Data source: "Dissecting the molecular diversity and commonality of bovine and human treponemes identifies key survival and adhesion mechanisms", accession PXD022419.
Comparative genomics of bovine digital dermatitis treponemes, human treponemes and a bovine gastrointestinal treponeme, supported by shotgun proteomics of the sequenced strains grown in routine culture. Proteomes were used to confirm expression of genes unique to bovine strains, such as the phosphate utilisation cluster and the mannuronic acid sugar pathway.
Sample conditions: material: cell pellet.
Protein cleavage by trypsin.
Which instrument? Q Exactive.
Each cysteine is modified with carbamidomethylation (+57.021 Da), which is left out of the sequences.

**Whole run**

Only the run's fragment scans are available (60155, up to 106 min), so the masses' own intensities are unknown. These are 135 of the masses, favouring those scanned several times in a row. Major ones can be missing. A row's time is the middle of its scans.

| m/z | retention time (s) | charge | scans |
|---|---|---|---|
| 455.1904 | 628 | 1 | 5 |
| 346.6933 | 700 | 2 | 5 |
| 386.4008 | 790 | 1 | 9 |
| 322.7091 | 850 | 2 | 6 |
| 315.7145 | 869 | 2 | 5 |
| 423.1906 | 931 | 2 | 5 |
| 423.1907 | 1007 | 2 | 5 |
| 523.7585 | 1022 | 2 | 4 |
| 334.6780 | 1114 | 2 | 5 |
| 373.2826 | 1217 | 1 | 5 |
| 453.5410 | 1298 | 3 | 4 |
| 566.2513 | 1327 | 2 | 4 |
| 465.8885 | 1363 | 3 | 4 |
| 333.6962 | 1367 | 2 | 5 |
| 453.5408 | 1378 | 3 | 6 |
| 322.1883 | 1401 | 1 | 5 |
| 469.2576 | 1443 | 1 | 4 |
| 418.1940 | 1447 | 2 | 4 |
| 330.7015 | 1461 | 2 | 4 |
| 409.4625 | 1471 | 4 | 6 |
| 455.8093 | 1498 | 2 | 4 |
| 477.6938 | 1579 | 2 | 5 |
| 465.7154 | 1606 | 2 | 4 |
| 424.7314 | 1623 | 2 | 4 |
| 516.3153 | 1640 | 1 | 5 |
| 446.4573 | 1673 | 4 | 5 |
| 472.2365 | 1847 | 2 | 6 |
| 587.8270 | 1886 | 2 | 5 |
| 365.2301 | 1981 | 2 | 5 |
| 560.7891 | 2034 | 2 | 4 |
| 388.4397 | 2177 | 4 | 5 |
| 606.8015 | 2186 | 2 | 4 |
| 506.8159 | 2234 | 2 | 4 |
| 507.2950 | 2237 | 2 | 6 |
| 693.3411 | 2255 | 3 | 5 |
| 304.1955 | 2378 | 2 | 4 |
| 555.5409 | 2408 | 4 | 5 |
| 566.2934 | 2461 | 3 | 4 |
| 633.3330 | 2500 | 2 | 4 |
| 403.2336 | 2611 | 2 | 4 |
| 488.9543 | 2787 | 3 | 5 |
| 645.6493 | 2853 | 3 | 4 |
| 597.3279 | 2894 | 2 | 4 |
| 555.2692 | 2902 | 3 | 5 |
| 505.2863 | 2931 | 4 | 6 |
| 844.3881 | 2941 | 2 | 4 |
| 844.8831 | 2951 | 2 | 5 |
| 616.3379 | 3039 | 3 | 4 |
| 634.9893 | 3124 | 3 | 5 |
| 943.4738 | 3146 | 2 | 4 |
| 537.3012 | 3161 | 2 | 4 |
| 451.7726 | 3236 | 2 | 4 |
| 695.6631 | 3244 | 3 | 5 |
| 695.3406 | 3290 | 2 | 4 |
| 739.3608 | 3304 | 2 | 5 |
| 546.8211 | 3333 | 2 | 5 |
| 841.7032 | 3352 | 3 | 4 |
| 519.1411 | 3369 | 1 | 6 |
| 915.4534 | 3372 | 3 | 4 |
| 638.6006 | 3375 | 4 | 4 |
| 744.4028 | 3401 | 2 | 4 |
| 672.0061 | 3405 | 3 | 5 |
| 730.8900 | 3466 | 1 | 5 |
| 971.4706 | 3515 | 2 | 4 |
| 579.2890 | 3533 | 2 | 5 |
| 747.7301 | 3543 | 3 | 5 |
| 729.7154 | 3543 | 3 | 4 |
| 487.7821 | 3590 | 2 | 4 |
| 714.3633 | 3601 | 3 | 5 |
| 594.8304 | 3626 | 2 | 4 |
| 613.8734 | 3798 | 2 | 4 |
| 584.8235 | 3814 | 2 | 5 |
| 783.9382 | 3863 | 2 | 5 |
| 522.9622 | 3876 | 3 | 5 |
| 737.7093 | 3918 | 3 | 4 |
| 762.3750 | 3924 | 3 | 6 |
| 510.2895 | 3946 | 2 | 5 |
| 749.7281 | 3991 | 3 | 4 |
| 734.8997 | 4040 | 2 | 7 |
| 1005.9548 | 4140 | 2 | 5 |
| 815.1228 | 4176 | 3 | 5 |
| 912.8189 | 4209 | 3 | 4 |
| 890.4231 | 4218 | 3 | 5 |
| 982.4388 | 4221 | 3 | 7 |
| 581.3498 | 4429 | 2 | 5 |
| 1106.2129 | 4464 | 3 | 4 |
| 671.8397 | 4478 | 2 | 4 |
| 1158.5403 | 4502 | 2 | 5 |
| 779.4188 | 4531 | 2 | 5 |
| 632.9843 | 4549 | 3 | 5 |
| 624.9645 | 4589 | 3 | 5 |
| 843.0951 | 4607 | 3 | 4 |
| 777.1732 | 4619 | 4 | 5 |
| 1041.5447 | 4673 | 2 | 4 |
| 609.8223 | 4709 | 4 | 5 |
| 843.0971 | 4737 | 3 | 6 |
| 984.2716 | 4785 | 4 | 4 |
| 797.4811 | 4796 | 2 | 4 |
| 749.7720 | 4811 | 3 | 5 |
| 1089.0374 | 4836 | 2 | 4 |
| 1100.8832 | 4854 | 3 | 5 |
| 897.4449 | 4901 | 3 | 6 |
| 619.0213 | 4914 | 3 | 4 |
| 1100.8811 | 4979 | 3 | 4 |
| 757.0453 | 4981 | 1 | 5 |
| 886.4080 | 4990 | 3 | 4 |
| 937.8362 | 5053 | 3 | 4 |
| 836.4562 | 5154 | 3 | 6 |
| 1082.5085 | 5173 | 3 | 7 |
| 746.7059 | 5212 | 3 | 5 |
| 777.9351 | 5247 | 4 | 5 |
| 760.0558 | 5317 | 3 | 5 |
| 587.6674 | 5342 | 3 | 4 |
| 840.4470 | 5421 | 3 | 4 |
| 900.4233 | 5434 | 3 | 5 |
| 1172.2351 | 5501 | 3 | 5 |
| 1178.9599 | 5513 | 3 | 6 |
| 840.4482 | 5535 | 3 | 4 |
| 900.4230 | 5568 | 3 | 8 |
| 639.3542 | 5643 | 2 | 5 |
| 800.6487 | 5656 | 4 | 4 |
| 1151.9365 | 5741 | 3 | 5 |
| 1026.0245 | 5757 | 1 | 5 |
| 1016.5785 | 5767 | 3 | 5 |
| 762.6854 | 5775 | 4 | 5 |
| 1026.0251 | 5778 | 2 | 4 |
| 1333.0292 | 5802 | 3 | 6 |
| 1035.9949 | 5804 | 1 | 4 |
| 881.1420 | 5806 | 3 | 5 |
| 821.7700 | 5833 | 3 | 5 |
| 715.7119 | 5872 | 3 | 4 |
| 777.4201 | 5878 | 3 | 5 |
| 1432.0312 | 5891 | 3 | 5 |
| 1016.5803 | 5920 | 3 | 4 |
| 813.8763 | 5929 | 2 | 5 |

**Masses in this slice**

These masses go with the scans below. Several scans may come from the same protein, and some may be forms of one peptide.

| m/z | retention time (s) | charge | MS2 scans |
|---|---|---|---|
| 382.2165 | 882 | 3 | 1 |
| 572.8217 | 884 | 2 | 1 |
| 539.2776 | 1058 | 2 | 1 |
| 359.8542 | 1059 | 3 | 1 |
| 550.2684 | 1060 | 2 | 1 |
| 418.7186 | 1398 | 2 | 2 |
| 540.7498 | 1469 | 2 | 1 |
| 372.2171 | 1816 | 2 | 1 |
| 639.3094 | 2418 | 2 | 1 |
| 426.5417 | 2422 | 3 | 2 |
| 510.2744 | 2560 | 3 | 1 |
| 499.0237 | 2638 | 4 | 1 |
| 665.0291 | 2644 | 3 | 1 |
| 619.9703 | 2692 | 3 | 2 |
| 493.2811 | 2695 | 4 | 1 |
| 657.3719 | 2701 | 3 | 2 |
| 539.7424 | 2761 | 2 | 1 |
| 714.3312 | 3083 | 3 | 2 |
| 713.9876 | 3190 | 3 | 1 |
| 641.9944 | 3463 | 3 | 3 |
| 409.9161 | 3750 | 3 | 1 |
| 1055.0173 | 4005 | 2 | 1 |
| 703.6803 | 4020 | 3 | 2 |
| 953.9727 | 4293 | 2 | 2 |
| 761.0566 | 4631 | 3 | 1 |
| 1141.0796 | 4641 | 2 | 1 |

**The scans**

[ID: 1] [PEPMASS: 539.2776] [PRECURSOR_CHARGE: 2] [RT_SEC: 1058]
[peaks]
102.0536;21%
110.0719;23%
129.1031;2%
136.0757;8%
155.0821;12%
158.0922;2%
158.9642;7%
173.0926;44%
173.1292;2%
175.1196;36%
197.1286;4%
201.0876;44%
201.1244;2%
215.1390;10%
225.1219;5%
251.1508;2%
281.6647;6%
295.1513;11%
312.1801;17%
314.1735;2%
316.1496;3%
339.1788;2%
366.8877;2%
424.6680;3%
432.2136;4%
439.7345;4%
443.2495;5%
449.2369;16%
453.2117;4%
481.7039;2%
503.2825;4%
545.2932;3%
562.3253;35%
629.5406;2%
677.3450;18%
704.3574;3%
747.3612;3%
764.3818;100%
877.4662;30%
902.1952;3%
Explained peaks: y1 at 175.12, y2 at 312.18, y3 at 449.24, y4 at 562.33, y4 2+ at 281.66, y5 at 677.35, y5 2+ at 339.18, y6 at 764.38, y7 at 877.47, b2 at 201.09, b3 at 314.17, y1-NH3 at 158.09, y2-NH3 at 295.15, y3-NH3 at 432.21, y4-NH3 at 545.29, y6-NH3 at 747.36, a2 at 173.09, internal-IS-CO at 173.13, internal-IS at 201.12, internal-LH at 251.15, internal-ISD at 316.15, internal-SDLH at 453.21, H immonium at 110.07
Candidate: AEISDLHHR
Conf.: almost certain

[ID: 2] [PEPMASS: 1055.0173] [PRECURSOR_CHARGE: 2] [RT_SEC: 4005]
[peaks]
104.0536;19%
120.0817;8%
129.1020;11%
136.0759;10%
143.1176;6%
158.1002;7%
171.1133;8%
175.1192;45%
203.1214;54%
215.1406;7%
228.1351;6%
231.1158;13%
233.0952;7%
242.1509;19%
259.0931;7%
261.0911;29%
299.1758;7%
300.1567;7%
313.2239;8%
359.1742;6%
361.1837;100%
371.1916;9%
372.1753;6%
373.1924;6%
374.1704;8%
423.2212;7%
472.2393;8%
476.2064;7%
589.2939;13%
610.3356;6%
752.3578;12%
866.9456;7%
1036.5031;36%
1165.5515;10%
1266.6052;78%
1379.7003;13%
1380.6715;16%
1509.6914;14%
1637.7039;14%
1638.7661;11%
Explained peaks: y1 at 175.12, y3 at 361.18, y4 at 476.21, y5 at 589.29, y6 at 752.36, y9 at 1036.50, y10 at 1165.55, y11 at 1266.61, b2 at 231.12, b4 at 359.17, a2 at 203.12, internal-VA-CO at 143.12, internal-VA at 171.11, internal-IT at 215.14, internal-NL at 228.14, internal-AGL at 242.15, internal-EE at 259.09, internal-GLE at 300.16, internal-AGLE at 371.19, internal-LEE at 372.18, M immonium at 104.05, Y immonium at 136.08
Candidate: MVAGLEEITEGNLYIDGER
Conf.: almost certain

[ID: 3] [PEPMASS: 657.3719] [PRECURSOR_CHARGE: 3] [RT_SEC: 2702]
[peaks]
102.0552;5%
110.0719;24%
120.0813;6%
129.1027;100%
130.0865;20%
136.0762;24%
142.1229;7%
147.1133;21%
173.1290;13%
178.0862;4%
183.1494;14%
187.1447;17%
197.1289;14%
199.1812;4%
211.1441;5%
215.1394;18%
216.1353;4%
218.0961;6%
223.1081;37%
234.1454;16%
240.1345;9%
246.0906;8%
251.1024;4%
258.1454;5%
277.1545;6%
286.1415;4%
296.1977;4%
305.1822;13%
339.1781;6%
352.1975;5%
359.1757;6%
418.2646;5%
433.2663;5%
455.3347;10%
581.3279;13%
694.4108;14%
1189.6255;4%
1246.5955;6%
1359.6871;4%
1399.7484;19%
Explained peaks: y1 at 147.11, y2 at 234.15, y3 at 305.18, y4 at 418.26, y5 at 581.33, y6 at 694.41, y11 at 1189.63, y13 at 1399.75, b2 at 215.14, y1-H2O at 129.10, y1-NH3 at 130.09, y2-H2O at 216.14, b2-H2O at 197.13, b3-H2O at 296.20, a2 at 187.14, internal-PL-CO at 183.15, internal-PL at 211.14, internal-KE-H2O at 240.13, internal-KE at 258.15, internal-LY at 277.15, internal-THL at 352.20, E immonium at 102.06, H immonium at 110.07, Y immonium at 136.08
Candidate: ITVKEPLGAETHLYLASK
Conf.: almost certain

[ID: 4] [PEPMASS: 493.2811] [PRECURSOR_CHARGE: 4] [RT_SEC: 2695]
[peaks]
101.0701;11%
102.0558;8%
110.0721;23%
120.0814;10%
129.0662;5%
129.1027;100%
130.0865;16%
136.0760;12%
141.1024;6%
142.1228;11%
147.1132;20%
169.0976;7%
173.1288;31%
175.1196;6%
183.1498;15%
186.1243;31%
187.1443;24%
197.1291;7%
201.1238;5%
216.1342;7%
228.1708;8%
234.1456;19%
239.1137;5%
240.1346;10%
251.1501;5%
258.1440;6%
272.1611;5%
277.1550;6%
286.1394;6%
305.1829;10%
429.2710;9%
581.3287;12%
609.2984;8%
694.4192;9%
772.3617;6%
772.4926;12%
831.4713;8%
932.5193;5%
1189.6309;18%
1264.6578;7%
Same neutral mass as scan 3, at another charge and at about the same time. The peaks in common include scan 3's y1, y2, y3, y5, y6 and y11.
Explained peaks: y1 at 147.11, y2 at 234.15, y3 at 305.18, y5 at 581.33, y6 at 694.42, y7 at 831.47, y8 at 932.52, y11 at 1189.63, y1-H2O at 129.10, y1-NH3 at 130.09, y2-H2O at 216.13, y4-NH3 2+ at 201.12, b2-H2O at 197.13, a2 at 187.14, internal-LAS at 272.16, E immonium at 102.06, H immonium at 110.07, Y immonium at 136.08
Candidate: ITVKEPLGAETHLYLASK
Conf.: highly likely

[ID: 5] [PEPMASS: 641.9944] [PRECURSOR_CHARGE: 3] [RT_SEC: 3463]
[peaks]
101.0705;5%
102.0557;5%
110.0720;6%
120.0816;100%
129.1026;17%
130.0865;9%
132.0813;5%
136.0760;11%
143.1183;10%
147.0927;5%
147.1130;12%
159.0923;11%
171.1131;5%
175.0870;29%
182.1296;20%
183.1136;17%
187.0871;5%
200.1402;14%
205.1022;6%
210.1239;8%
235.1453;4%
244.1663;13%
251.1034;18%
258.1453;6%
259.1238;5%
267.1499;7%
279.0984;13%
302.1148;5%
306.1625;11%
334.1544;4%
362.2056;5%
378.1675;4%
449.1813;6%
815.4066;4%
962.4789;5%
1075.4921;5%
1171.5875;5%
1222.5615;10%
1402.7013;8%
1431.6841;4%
Explained peaks: y1 at 147.11, y3 at 362.21, y12 at 1402.70, y1-H2O at 129.10, y1-NH3 at 130.09, y2-NH3 at 258.15, b2-H2O at 210.12, b10-H2O at 1171.59, b12-H2O at 1431.68, a1 at 101.07, a2 at 200.14, precursor 2+ at 962.48, E immonium at 102.06, F immonium at 120.08
Candidate: QVFFGIRPEDMELSQK
Conf.: about even

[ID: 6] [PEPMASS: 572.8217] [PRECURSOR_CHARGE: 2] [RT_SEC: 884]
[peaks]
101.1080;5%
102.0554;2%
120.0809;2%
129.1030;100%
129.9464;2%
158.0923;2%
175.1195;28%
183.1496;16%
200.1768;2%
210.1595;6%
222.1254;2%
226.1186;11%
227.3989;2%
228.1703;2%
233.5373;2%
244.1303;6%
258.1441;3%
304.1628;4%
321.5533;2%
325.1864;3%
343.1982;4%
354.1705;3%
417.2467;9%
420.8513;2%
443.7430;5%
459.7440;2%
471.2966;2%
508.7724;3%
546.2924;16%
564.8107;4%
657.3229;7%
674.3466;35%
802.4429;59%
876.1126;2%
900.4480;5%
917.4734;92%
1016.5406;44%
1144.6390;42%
Explained peaks: y1 at 175.12, y2 at 304.16, y3 at 417.25, y4 at 546.29, y5 at 674.35, y6 at 802.44, y7 at 917.47, y8 at 1016.54, y8 2+ at 508.77, b2 at 228.17, b3 at 343.20, b4 at 471.30, y1-NH3 at 158.09, y5-NH3 at 657.32, y7-NH3 at 900.45, b2-H2O at 210.16, b3-H2O at 325.19, a1 at 101.11, a2 at 200.18, precursor at 1144.64, internal-DK at 244.13, E immonium at 102.06
Candidate: KVDKQEIER
Conf.: almost certain

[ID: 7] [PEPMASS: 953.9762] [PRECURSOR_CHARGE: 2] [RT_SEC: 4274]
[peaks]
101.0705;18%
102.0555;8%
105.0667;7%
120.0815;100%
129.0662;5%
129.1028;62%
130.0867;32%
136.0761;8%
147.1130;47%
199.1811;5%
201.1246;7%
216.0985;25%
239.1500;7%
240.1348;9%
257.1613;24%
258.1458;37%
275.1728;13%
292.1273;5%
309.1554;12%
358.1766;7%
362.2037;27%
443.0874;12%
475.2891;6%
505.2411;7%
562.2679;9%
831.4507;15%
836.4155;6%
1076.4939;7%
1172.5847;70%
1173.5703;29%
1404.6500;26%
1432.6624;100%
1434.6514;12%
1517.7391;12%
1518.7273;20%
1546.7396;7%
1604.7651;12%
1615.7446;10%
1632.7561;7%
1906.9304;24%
Explained peaks: y1 at 147.11, y2 at 275.17, y3 at 362.20, y4 at 475.29, y9 at 1076.49, b3 at 358.18, b4 at 505.24, b5 at 562.27, b7 at 831.45, b10 at 1172.58, b12 at 1432.66, b14 at 1632.76, y1-H2O at 129.10, y1-NH3 at 130.09, y2-H2O at 257.16, y2-NH3 at 258.15, b14-NH3 at 1615.74, precursor at 1906.93, internal-LS at 201.12, internal-SQ at 216.10, Q immonium at 101.07, E immonium at 102.06, F immonium at 120.08
Candidate: (-17.03)-QVFFGIRPEDMELSQK
Conf.: almost certain

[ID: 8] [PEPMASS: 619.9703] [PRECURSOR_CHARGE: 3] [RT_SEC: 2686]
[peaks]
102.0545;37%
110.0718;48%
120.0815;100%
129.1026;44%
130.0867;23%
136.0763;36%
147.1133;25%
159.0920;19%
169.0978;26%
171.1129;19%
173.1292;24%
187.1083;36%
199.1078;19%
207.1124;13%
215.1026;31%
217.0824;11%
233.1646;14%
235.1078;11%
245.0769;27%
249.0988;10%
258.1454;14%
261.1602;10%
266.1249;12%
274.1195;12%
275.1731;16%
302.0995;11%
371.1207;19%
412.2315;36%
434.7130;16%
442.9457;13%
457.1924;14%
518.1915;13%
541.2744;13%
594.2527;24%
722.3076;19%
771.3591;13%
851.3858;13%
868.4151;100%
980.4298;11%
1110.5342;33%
Explained peaks: y1 at 147.11, y2 at 275.17, y3 at 412.23, y4 at 541.27, y6 at 771.36, y7 at 868.42, y7 2+ at 434.71, y9 at 1110.53, b2 at 215.10, y1-H2O at 129.10, y1-NH3 at 130.09, y2-NH3 at 258.15, y7-NH3 at 851.39, y8-NH3 at 980.43, a2 at 187.11, internal-PT-CO at 171.11, internal-PT at 199.11, internal-SF-CO at 207.11, internal-DE-CO at 217.08, internal-FI-CO at 233.16, internal-SF at 235.11, internal-DE at 245.08, internal-FI at 261.16, internal-HQ at 266.12, internal-DEG at 302.10, internal-EPTE at 457.19, internal-PTEEH at 594.25, internal-PTEEHQ at 722.31, E immonium at 102.05, H immonium at 110.07, F immonium at 120.08
Candidate: VDEGSFILEPTEEHQK
Conf.: almost certain

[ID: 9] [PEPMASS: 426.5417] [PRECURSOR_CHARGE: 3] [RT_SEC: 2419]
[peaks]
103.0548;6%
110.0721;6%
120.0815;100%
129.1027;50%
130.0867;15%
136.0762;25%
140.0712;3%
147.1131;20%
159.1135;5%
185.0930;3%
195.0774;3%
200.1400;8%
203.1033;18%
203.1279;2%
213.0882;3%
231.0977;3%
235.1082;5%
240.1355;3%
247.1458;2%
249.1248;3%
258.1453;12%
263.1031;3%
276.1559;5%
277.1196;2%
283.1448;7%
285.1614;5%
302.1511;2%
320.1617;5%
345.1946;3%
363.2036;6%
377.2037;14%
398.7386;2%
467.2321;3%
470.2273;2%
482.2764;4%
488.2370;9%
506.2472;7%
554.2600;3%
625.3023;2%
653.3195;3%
Explained peaks: y1 at 147.11, y2 at 276.16, y3 at 377.20, y4 at 506.25, y5 at 653.32, b2 at 200.14, b3 at 363.20, b5 at 625.30, y1-H2O at 129.10, y1-NH3 at 130.09, y2-H2O at 258.15, y4-H2O at 488.24, b3-H2O at 345.19, internal-ET-CO at 203.10, internal-ET-H2O at 213.09, internal-ET at 231.10, internal-FD-CO at 235.11, internal-FE-CO at 249.12, internal-FD at 263.10, internal-FE at 277.12, internal-KYFD at 554.26, F immonium at 120.08, Y immonium at 136.08
Candidate: AKYFDFETEK
Conf.: almost certain

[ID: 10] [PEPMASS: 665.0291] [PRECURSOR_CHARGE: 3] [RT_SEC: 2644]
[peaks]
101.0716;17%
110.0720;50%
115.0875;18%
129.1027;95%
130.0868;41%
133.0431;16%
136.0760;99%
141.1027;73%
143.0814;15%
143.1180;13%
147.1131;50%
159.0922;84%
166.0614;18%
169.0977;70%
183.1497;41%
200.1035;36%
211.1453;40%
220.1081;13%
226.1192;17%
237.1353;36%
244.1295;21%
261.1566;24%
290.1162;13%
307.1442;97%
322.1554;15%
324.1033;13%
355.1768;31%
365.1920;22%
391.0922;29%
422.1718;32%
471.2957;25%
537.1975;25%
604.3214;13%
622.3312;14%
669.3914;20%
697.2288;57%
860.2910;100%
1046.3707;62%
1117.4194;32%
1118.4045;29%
Explained peaks: y1 at 147.11, y2 at 261.16, y4 at 471.30, b2 at 237.14, b3 at 365.19, b6 at 622.33, y1-H2O at 129.10, y1-NH3 at 130.09, y2-NH3 at 244.13, b6-H2O at 604.32, Q immonium at 101.07, H immonium at 110.07, Y immonium at 136.08
Candidate: VHQIGSPLYLYNHPINK
Conf.: highly likely
Probably mixed in: IPAWYCDDCK, charge 2, m/z 664.28; its peaks: b2 at 211.15, y2 at 307.14, y3 at 422.17, y4 at 537.20, y5 at 697.23, y6 at 860.29, y7 at 1046.37

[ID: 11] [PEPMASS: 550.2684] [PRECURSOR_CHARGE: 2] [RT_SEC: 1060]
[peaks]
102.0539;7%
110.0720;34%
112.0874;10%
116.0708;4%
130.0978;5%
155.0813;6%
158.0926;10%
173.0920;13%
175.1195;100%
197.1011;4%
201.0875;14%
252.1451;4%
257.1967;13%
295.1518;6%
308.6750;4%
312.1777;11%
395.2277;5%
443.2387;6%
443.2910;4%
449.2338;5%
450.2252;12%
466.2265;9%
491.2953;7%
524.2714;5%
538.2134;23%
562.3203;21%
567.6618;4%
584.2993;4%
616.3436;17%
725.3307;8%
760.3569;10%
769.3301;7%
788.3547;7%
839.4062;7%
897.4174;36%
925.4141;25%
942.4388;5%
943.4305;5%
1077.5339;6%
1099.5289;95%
Against scan 1, this peptide measures about 21.98 Da heavier. Shared peaks include that scan's b2, y1, y2, y3 and y4.
Explained peaks: y1 at 175.12, y2 at 312.18, y3 at 449.23, y4 at 562.32, y7 2+ at 450.23, b2 at 201.09, b5 at 538.21, b7 at 788.35, b8 at 925.41, y1-NH3 at 158.09, y2-NH3 at 295.15, y6-NH3 at 769.33, a2 at 173.09, a7 at 760.36, a8 at 897.42, precursor at 1099.53, E immonium at 102.05, H immonium at 110.07, R-NH3 immonium at 112.09
Candidate: AEISDLHHR + a sodium ion in place of a proton (+21.982 Da) (site open)
Conf.: highly likely

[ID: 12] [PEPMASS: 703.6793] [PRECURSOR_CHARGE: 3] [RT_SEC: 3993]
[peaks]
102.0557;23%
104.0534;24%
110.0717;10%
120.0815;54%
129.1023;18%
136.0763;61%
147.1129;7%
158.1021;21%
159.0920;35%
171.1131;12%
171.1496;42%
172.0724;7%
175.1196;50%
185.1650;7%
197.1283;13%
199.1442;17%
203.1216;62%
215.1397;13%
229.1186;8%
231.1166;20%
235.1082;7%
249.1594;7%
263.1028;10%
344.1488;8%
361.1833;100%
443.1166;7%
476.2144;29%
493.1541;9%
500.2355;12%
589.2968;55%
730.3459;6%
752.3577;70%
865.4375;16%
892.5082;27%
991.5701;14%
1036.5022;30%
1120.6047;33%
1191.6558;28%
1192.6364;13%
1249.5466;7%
The same neutral mass as scan 2, at another charge and at about the same time. Recurring here: scan 2's b2, y1, y3, y4, y5, y6 and y9.
Explained peaks: y1 at 175.12, y3 at 361.18, y4 at 476.21, y5 at 589.30, y6 at 752.36, y7 at 865.44, y9 at 1036.50, b2 at 231.12, b7 at 730.35, a2 at 203.12, internal-VA at 171.11, internal-GN at 172.07, internal-IT-H2O at 197.13, internal-IT at 215.14, internal-ID at 229.12, E immonium at 102.06, M immonium at 104.05, Y immonium at 136.08
Candidate: MVAGLEEITEGNLYIDGER
Conf.: almost certain

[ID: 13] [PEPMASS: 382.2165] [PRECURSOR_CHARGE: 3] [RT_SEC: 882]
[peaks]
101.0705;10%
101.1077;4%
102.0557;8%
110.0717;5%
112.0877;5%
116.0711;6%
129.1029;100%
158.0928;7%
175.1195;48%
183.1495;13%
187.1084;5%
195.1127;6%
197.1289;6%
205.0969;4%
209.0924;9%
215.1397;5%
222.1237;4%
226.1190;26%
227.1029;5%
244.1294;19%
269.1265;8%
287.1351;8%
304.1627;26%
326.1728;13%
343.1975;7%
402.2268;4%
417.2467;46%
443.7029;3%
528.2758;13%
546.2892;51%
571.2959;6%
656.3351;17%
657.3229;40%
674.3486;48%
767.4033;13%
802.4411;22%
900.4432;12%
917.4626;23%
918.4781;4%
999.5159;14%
Same neutral mass as scan 6, at another charge and at about the same time. The peaks in common include scan 6's b3, y1, y2, y3, y4, y5, y6 and y7.
Explained peaks: y1 at 175.12, y2 at 304.16, y3 at 417.25, y4 at 546.29, y5 at 674.35, y6 at 802.44, y7 at 917.46, b3 at 343.20, y1-NH3 at 158.09, y2-NH3 at 287.14, y4-H2O at 528.28, y5-H2O at 656.34, y5-NH3 at 657.32, y7-NH3 at 900.44, y8-NH3 at 999.52, b3-NH3 at 326.17, a1 at 101.11, internal-DK at 244.13, Q immonium at 101.07, E immonium at 102.06, R-NH3 immonium at 112.09
Candidate: KVDKQEIER
Conf.: almost certain

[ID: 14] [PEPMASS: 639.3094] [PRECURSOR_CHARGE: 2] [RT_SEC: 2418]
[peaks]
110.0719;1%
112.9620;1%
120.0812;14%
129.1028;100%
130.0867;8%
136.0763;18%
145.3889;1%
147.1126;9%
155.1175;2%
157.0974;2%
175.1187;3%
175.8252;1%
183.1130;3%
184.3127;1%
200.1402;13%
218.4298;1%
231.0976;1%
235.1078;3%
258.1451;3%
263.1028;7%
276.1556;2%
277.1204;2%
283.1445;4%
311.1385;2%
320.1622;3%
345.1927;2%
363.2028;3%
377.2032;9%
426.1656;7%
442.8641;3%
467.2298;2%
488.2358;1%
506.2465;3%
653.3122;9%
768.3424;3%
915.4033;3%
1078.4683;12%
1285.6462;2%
Same neutral mass as scan 9, at another charge and at about the same time. Shared peaks include that scan's b2, b3, y1, y2, y3, y4 and y5.
Explained peaks: y1 at 147.11, y2 at 276.16, y3 at 377.20, y4 at 506.25, y5 at 653.31, y6 at 768.34, y7 at 915.40, y8 at 1078.47, b2 at 200.14, b3 at 363.20, y1-H2O at 129.10, y1-NH3 at 130.09, y2-H2O at 258.15, y4-H2O at 488.24, b2-NH3 at 183.11, b3-H2O at 345.19, internal-ET at 231.10, internal-FD-CO at 235.11, internal-FD at 263.10, internal-FE at 277.12, internal-YF-CO at 283.14, internal-YF at 311.14, internal-YFD at 426.17, F immonium at 120.08, Y immonium at 136.08
Candidate: AKYFDFETEK
Conf.: almost certain

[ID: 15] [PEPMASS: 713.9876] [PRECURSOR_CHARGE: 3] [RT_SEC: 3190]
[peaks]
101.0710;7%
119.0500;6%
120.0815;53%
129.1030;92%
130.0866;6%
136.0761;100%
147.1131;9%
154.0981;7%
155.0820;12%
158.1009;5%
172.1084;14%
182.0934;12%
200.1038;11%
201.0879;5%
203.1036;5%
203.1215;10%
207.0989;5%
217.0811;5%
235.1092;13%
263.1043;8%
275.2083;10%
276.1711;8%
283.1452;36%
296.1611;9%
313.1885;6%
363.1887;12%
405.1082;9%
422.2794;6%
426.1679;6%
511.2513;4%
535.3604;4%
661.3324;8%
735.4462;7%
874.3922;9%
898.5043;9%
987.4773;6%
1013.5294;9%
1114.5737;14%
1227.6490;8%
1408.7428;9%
Explained peaks: y3 at 363.19, b3 at 426.17, y2-H2O at 217.08, a2 at 283.15, internal-CED at 405.11, F immonium at 120.08, Y immonium at 136.08
Candidate: YFDFETEKTICEDVKSE
Conf.: about even
Probably mixed in: QALTDYAELFKK, charge 2, m/z 713.88; its peaks: y1 at 147.11, b2 at 200.10, y2 at 275.21, b3 at 313.19, y3 at 422.28, y4 at 535.36, y7 at 898.50, y8 at 1013.53, y9 at 1114.57

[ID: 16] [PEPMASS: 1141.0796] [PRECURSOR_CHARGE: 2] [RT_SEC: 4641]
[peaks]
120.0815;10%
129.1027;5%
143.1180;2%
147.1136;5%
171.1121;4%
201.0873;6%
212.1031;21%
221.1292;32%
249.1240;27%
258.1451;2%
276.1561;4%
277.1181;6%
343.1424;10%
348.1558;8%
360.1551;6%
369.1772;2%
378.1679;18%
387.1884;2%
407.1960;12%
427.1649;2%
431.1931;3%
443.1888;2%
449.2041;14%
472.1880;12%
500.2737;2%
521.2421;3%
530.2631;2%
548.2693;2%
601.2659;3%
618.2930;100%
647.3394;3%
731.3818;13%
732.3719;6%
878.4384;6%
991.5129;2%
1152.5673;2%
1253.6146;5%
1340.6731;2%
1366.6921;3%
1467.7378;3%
Explained peaks: y1 at 147.11, y2 at 276.16, y3 at 407.20, y4 at 521.24, y5 at 618.29, y6 at 731.38, y7 at 878.44, y8 at 991.51, b2 at 249.12, b3 at 378.17, b4 at 449.20, b5 at 548.27, y1-H2O at 129.10, y2-H2O at 258.15, y5-NH3 at 601.27, b3-H2O at 360.16, b4-H2O at 431.19, b5-H2O at 530.26, a2 at 221.13, internal-AV-CO at 143.12, internal-AV at 171.11, internal-EA at 201.09, internal-PN at 212.10, internal-FE at 277.12, internal-PNM at 343.14, internal-FEA at 348.16, internal-IGDT at 387.19, internal-PNME at 472.19, F immonium at 120.08
Candidate: TFEAVEGGIGDTLIFIPNMEK
Conf.: almost certain

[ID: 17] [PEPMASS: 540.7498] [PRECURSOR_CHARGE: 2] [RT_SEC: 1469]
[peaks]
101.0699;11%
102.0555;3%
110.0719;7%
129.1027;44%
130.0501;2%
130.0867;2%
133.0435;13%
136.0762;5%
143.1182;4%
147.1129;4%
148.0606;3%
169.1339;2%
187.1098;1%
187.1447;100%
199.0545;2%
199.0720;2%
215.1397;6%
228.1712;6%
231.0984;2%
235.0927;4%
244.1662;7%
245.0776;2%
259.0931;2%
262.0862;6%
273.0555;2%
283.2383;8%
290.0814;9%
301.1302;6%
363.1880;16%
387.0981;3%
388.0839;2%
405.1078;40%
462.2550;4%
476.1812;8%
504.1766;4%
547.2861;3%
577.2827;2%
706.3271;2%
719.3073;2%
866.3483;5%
Explained peaks: y1 at 148.06, y2 at 235.09, y3 at 363.19, y4 at 462.26, y5 at 577.28, y6 at 706.33, b2 at 215.14, y1-H2O at 130.05, a2 at 187.14, internal-VK at 228.17, internal-ED at 245.08, internal-CE-CO at 262.09, internal-CE at 290.08, internal-CED-H2O at 387.10, internal-CED at 405.11, internal-CEDV at 504.18, E immonium at 102.06, C(cam) immonium at 133.04
Candidate: TICEDVKSE
Conf.: almost certain

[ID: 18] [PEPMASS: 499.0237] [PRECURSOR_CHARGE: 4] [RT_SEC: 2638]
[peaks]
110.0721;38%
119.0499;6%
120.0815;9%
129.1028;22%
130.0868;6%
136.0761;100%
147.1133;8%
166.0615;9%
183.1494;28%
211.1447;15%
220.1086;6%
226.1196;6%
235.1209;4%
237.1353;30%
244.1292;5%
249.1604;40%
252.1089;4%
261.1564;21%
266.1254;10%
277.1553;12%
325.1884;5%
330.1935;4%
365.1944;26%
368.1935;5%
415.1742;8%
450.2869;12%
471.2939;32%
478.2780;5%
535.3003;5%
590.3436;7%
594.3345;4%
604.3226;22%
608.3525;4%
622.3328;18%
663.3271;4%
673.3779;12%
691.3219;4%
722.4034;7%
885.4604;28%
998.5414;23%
The same neutral mass as scan 10, in a different charge state and at about the same time. Shared peaks include scan 10's b2, b3, b6, y1, y2 and y4.
Explained peaks: y1 at 147.11, y2 at 261.16, y4 at 471.29, y5 at 608.35, y6 at 722.40, y7 at 885.46, y8 at 998.54, b2 at 237.14, b3 at 365.19, b4 at 478.28, b5 at 535.30, b6 at 622.33, y1-H2O at 129.10, y1-NH3 at 130.09, y2-NH3 at 244.13, b6-H2O at 604.32, a4 at 450.29, a6 at 594.33, internal-PL-CO at 183.15, internal-PL at 211.14, internal-HP at 235.12, internal-LY-CO at 249.16, internal-NH at 252.11, internal-HQ at 266.13, internal-LY at 277.16, internal-PIN at 325.19, internal-YNH at 415.17, H immonium at 110.07, Y immonium at 136.08
Candidate: VHQIGSPLYLYNHPINK
Conf.: almost certain

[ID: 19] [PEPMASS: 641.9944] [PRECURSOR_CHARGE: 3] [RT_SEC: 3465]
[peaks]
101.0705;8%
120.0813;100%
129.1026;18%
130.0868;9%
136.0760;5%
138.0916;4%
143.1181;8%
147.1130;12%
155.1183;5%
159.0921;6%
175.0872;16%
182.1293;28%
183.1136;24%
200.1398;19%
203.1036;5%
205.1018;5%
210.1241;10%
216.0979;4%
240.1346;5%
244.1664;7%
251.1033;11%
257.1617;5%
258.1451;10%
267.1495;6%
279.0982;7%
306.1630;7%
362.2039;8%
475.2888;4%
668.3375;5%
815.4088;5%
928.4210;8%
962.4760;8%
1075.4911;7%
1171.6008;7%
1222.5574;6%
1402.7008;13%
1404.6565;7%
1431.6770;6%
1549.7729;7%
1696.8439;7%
Compared with scan 7, this peptide measures about 17.02 Da heavier. Shared peaks include that scan's y1, y3 and y4.
Explained peaks: y1 at 147.11, y2 2+ at 138.09, y3 at 362.20, y4 at 475.29, y12 at 1402.70, y13 at 1549.77, y14 at 1696.84, y1-H2O at 129.10, y1-NH3 at 130.09, y2-H2O at 257.16, y2-NH3 at 258.15, b2-H2O at 210.12, b10-H2O at 1171.60, b12-H2O at 1431.68, a1 at 101.07, a2 at 200.14, internal-SQ at 216.10, F immonium at 120.08
Candidate: QVFFGIRPEDMELSQK
Conf.: highly likely

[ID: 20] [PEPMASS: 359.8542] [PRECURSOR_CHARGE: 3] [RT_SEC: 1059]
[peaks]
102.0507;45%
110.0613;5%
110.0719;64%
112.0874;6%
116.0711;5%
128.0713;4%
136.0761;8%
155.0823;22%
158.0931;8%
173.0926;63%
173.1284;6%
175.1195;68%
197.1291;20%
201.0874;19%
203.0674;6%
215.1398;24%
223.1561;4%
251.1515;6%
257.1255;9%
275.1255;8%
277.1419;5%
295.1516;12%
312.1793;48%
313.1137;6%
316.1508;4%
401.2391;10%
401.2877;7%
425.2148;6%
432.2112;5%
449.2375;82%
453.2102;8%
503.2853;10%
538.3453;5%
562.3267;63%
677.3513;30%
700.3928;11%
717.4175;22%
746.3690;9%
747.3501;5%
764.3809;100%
Same neutral mass as scan 1, in a different charge state and at about the same time. Shared peaks include that scan's b2, y1, y2, y3, y4, y5 and y6.
Explained peaks: y1 at 175.12, y2 at 312.18, y3 at 449.24, y4 at 562.33, y5 at 677.35, y6 at 764.38, b2 at 201.09, y1-NH3 at 158.09, y2-NH3 at 295.15, y3-NH3 at 432.21, y6-H2O at 746.37, y6-NH3 at 747.35, a2 at 173.09, internal-SD at 203.07, internal-LH-CO at 223.16, internal-LH at 251.15, internal-HH at 275.13, internal-ISD at 316.15, internal-SDLH at 453.21, H immonium at 110.07, R-NH3 immonium at 112.09
Candidate: AEISDLHHR
Conf.: almost certain

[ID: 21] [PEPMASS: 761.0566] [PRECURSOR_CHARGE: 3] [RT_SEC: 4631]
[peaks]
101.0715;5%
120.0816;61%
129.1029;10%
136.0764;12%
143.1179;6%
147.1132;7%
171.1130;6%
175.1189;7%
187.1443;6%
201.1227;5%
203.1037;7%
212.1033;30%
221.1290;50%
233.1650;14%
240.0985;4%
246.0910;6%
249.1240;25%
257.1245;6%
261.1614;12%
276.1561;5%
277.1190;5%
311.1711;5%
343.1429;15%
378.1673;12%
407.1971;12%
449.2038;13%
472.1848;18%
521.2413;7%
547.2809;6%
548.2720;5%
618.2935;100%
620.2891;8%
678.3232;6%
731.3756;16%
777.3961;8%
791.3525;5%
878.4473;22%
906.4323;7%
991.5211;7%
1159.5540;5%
Same neutral mass as scan 16, in a different charge state and at about the same time. The peaks in common include that scan's b5, y1, y2, y3, y4, y5, y6 and y7.
Explained peaks: y1 at 147.11, y2 at 276.16, y3 at 407.20, y4 at 521.24, y5 at 618.29, y6 at 731.38, y7 at 878.45, b2 at 249.12, b3 at 378.17, b4 at 449.20, b5 at 548.27, b8 at 791.35, y1-H2O at 129.10, a2 at 221.13, internal-AV-CO at 143.12, internal-AV at 171.11, internal-PN at 212.10, internal-IF-CO at 233.17, internal-NM at 246.09, internal-IF at 261.16, internal-FE at 277.12, internal-PNM at 343.14, internal-PNME at 472.18, F immonium at 120.08
Candidate: TFEAVEGGIGDTLIFIPNMEK
Conf.: almost certain

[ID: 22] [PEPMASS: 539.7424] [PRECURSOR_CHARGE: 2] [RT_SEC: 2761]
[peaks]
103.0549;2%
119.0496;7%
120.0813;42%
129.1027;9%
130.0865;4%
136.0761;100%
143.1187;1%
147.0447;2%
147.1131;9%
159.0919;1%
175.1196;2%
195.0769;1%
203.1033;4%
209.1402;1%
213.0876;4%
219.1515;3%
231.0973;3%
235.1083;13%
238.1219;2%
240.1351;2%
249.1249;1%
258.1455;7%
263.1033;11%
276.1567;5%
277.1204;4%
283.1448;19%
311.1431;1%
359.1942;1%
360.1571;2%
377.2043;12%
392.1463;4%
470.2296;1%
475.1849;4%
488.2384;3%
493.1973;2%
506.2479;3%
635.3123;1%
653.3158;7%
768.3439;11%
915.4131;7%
Relative to scan 9, this peptide measures about 199.13 Da lighter. Shared peaks include scan 9's y1, y2, y3, y4 and y5.
Explained peaks: y1 at 147.11, y2 at 276.16, y3 at 377.20, y4 at 506.25, y5 at 653.32, y6 at 768.34, y7 at 915.41, b2 at 311.14, y1-H2O at 129.10, y1-NH3 at 130.09, y2-H2O at 258.15, y3-H2O at 359.19, y4-H2O at 488.24, y5-H2O at 635.31, a2 at 283.14, internal-ET-CO at 203.10, internal-ET-H2O at 213.09, internal-ET at 231.10, internal-FD-CO at 235.11, internal-FE-CO at 249.12, internal-FD at 263.10, internal-FE at 277.12, internal-DFE at 392.15, internal-DFET at 493.20, F immonium at 120.08, Y immonium at 136.08
Candidate: YFDFETEK
Conf.: almost certain

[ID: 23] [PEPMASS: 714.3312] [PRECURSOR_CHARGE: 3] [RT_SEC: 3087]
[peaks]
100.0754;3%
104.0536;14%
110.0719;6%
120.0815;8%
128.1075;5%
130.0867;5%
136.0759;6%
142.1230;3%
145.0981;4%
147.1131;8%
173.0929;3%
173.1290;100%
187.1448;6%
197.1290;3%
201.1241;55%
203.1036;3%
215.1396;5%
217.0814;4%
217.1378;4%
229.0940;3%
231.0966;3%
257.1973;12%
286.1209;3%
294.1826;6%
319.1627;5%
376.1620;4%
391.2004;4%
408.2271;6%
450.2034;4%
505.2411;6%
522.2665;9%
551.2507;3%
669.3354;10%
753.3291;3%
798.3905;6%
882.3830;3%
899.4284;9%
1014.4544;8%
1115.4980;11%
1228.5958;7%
Explained peaks: y1 at 147.11, y3 at 319.16, y4 at 450.20, y5 at 551.25, y7 at 753.33, b2 at 173.09, y1-NH3 at 130.09, b3-H2O at 286.12, a2 at 145.10, M immonium at 104.05, H immonium at 110.07, Y immonium at 136.08
Candidate: ATMIYVTHDQVEAMTMGDK
Conf.: highly likely
Probably mixed in: TVLTDTEFNNFK, charge 2, m/z 714.86; its peaks: b2 at 201.12, y2 at 294.18, y3 at 408.23, y4 at 522.27, y5 at 669.34, y7 at 899.43, y8 at 1014.45, y9 at 1115.50, y10 at 1228.60

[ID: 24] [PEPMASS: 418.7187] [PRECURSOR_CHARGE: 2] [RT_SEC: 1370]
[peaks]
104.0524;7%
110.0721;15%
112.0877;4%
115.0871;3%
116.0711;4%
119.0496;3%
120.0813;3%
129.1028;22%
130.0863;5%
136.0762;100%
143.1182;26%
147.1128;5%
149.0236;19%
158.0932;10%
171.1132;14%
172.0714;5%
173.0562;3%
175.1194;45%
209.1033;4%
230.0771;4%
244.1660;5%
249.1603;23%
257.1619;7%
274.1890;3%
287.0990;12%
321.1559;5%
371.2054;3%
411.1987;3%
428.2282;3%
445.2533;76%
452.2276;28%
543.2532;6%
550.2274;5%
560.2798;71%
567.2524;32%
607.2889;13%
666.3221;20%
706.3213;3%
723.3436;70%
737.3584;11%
Explained peaks: y1 at 175.12, y2 at 274.19, y4 at 445.25, y5 at 560.28, y6 at 723.34, y1-NH3 at 158.09, y2-NH3 at 257.16, y3-NH3 at 371.21, y4-NH3 at 428.23, y5-NH3 at 543.25, y6-NH3 at 706.32, a2 at 249.16, internal-GN at 172.07, internal-DG at 173.06, internal-DGN at 287.10, R-NH3 immonium at 112.09, Y immonium at 136.08
Candidate: IYDGNVR
Conf.: almost certain

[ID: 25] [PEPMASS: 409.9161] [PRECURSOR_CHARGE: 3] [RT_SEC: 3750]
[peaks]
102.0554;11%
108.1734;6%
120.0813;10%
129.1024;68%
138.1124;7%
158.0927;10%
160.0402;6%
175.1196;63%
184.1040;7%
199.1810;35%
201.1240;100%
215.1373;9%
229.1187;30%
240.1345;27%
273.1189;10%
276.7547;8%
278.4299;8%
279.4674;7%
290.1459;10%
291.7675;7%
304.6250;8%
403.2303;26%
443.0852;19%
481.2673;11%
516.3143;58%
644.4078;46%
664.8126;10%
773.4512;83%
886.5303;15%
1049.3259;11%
Explained peaks: y1 at 175.12, y2 at 290.15, y3 at 403.23, y4 at 516.31, y5 at 644.41, y6 at 773.45, y7 at 886.53, y1-NH3 at 158.09, y2-NH3 at 273.12, a2 at 199.18, internal-LD-CO at 201.12, internal-LD at 229.12, E immonium at 102.06
Candidate: ILDIEKLLDR
Conf.: almost certain

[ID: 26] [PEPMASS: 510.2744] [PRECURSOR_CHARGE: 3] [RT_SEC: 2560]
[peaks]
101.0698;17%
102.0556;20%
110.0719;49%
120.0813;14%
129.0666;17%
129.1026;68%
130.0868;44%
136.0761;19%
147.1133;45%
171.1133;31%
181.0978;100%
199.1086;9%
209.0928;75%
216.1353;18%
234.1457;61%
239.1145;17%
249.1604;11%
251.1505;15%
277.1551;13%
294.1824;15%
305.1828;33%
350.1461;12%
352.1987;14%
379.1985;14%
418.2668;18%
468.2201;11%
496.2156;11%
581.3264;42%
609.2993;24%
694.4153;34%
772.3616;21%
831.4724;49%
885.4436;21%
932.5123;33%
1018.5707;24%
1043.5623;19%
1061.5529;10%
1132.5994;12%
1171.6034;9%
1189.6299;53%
Against scan 3, this peptide measures about 441.29 Da lighter. The peaks in common include scan 3's y1, y2, y3, y4, y5, y6 and y11.
Explained peaks: y1 at 147.11, y2 at 234.15, y3 at 305.18, y4 at 418.27, y5 at 581.33, y6 at 694.42, y7 at 831.47, y8 at 932.51, y9 at 1061.55, y10 at 1132.60, y11 at 1189.63, y1-H2O at 129.10, y1-NH3 at 130.09, y2-H2O at 216.14, y9-H2O at 1043.56, y11-H2O at 1171.60, b2-H2O at 209.09, b4-H2O at 379.20, a1 at 102.06, a2 at 199.11, internal-GA-CO at 101.07, internal-GA at 129.07, internal-LG at 171.11, internal-TH at 239.11, internal-LY-CO at 249.16, internal-HL at 251.15, internal-LY at 277.16, internal-THL at 352.20, H immonium at 110.07, Y immonium at 136.08
Candidate: EPLGAETHLYLASK
Conf.: almost certain

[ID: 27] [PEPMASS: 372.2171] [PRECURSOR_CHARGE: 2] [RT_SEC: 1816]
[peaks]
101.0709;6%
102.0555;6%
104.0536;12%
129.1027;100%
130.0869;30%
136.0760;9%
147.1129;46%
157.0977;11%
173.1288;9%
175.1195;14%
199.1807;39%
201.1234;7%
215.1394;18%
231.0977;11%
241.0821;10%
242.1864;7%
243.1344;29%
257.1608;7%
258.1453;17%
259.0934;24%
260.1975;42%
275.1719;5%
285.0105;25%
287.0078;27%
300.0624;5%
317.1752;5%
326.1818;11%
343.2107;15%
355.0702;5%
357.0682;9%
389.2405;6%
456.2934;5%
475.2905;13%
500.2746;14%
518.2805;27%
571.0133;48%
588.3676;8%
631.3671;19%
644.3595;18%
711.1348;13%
Explained peaks: y1 at 175.12, y3 at 343.21, y4 at 456.29, y6 at 644.36, b2 at 157.10, y3-NH3 at 326.18, a2 at 129.10, M immonium at 104.05
Candidate: VGMIPAR
Conf.: highly likely

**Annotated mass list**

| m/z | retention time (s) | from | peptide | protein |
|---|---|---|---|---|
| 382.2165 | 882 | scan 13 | KVDKQEIER | ycjV |
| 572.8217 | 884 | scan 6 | KVDKQEIER | ycjV |
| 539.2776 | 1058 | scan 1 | AEISDLHHR | ycjV |
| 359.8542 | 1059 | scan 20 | AEISDLHHR | ycjV |
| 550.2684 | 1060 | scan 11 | AEISDLHHR plus a sodium ion in place of a proton (+21.982 Da), site not determined | ycjV |
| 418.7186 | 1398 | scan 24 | IYDGNVR | ycjV |
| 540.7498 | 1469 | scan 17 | TICEDVKSE | ycjV |
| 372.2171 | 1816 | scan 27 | VGMIPAR | PHP domain protein (A0A0B7GRQ1) |
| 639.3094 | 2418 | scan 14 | AKYFDFETEK | ycjV |
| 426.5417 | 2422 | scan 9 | AKYFDFETEK | ycjV |
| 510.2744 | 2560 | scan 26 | EPLGAETHLYLASK | ycjV |
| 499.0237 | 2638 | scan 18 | VHQIGSPLYLYNHPINK | ycjV |
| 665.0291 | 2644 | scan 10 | VHQIGSPLYLYNHPINK | ycjV |
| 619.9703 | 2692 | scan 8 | VDEGSFILEPTEEHQK | ycjV |
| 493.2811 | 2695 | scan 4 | ITVKEPLGAETHLYLASK | ycjV |
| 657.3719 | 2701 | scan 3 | ITVKEPLGAETHLYLASK | ycjV |
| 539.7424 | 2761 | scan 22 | YFDFETEK | ycjV |
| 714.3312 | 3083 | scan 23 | ATMIYVTHDQVEAMTMGDK | ycjV |
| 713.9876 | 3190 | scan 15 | YFDFETEKTICEDVKSE (uncertain) | ycjV, if the peptide is right |
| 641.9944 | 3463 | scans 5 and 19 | QVFFGIRPEDMELSQK | ycjV |
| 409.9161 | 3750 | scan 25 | ILDIEKLLDR | ycjV |
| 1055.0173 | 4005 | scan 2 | MVAGLEEITEGNLYIDGER | ycjV |
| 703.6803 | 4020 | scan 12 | MVAGLEEITEGNLYIDGER | ycjV |
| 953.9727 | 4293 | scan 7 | (-17.03)-QVFFGIRPEDMELSQK | ycjV |
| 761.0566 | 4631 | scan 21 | TFEAVEGGIGDTLIFIPNMEK | ycjV |
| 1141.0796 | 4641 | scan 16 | TFEAVEGGIGDTLIFIPNMEK | ycjV |

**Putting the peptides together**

- Scans 1, 2, 3, 4, 6, 7, 8, 9, 10, 11, 12, 13, 14, 16, 17, 18, 19, 20, 21, 22, 23, 24, 25 and 26: 15 peptides of Putative sugar transporter subunit: ATP-binding component of ABC superfamily transporter (ycjV, A0A0B7H0P6, Treponema phagedenis). These scans cover residues 12-18, 49-67, 105-113, 121-130, 175-183, 186-204, 213-229, 256-271, 280-295, 306-323 and 331-370 of its 370 residues. Scans 5 and 15 may belong here too.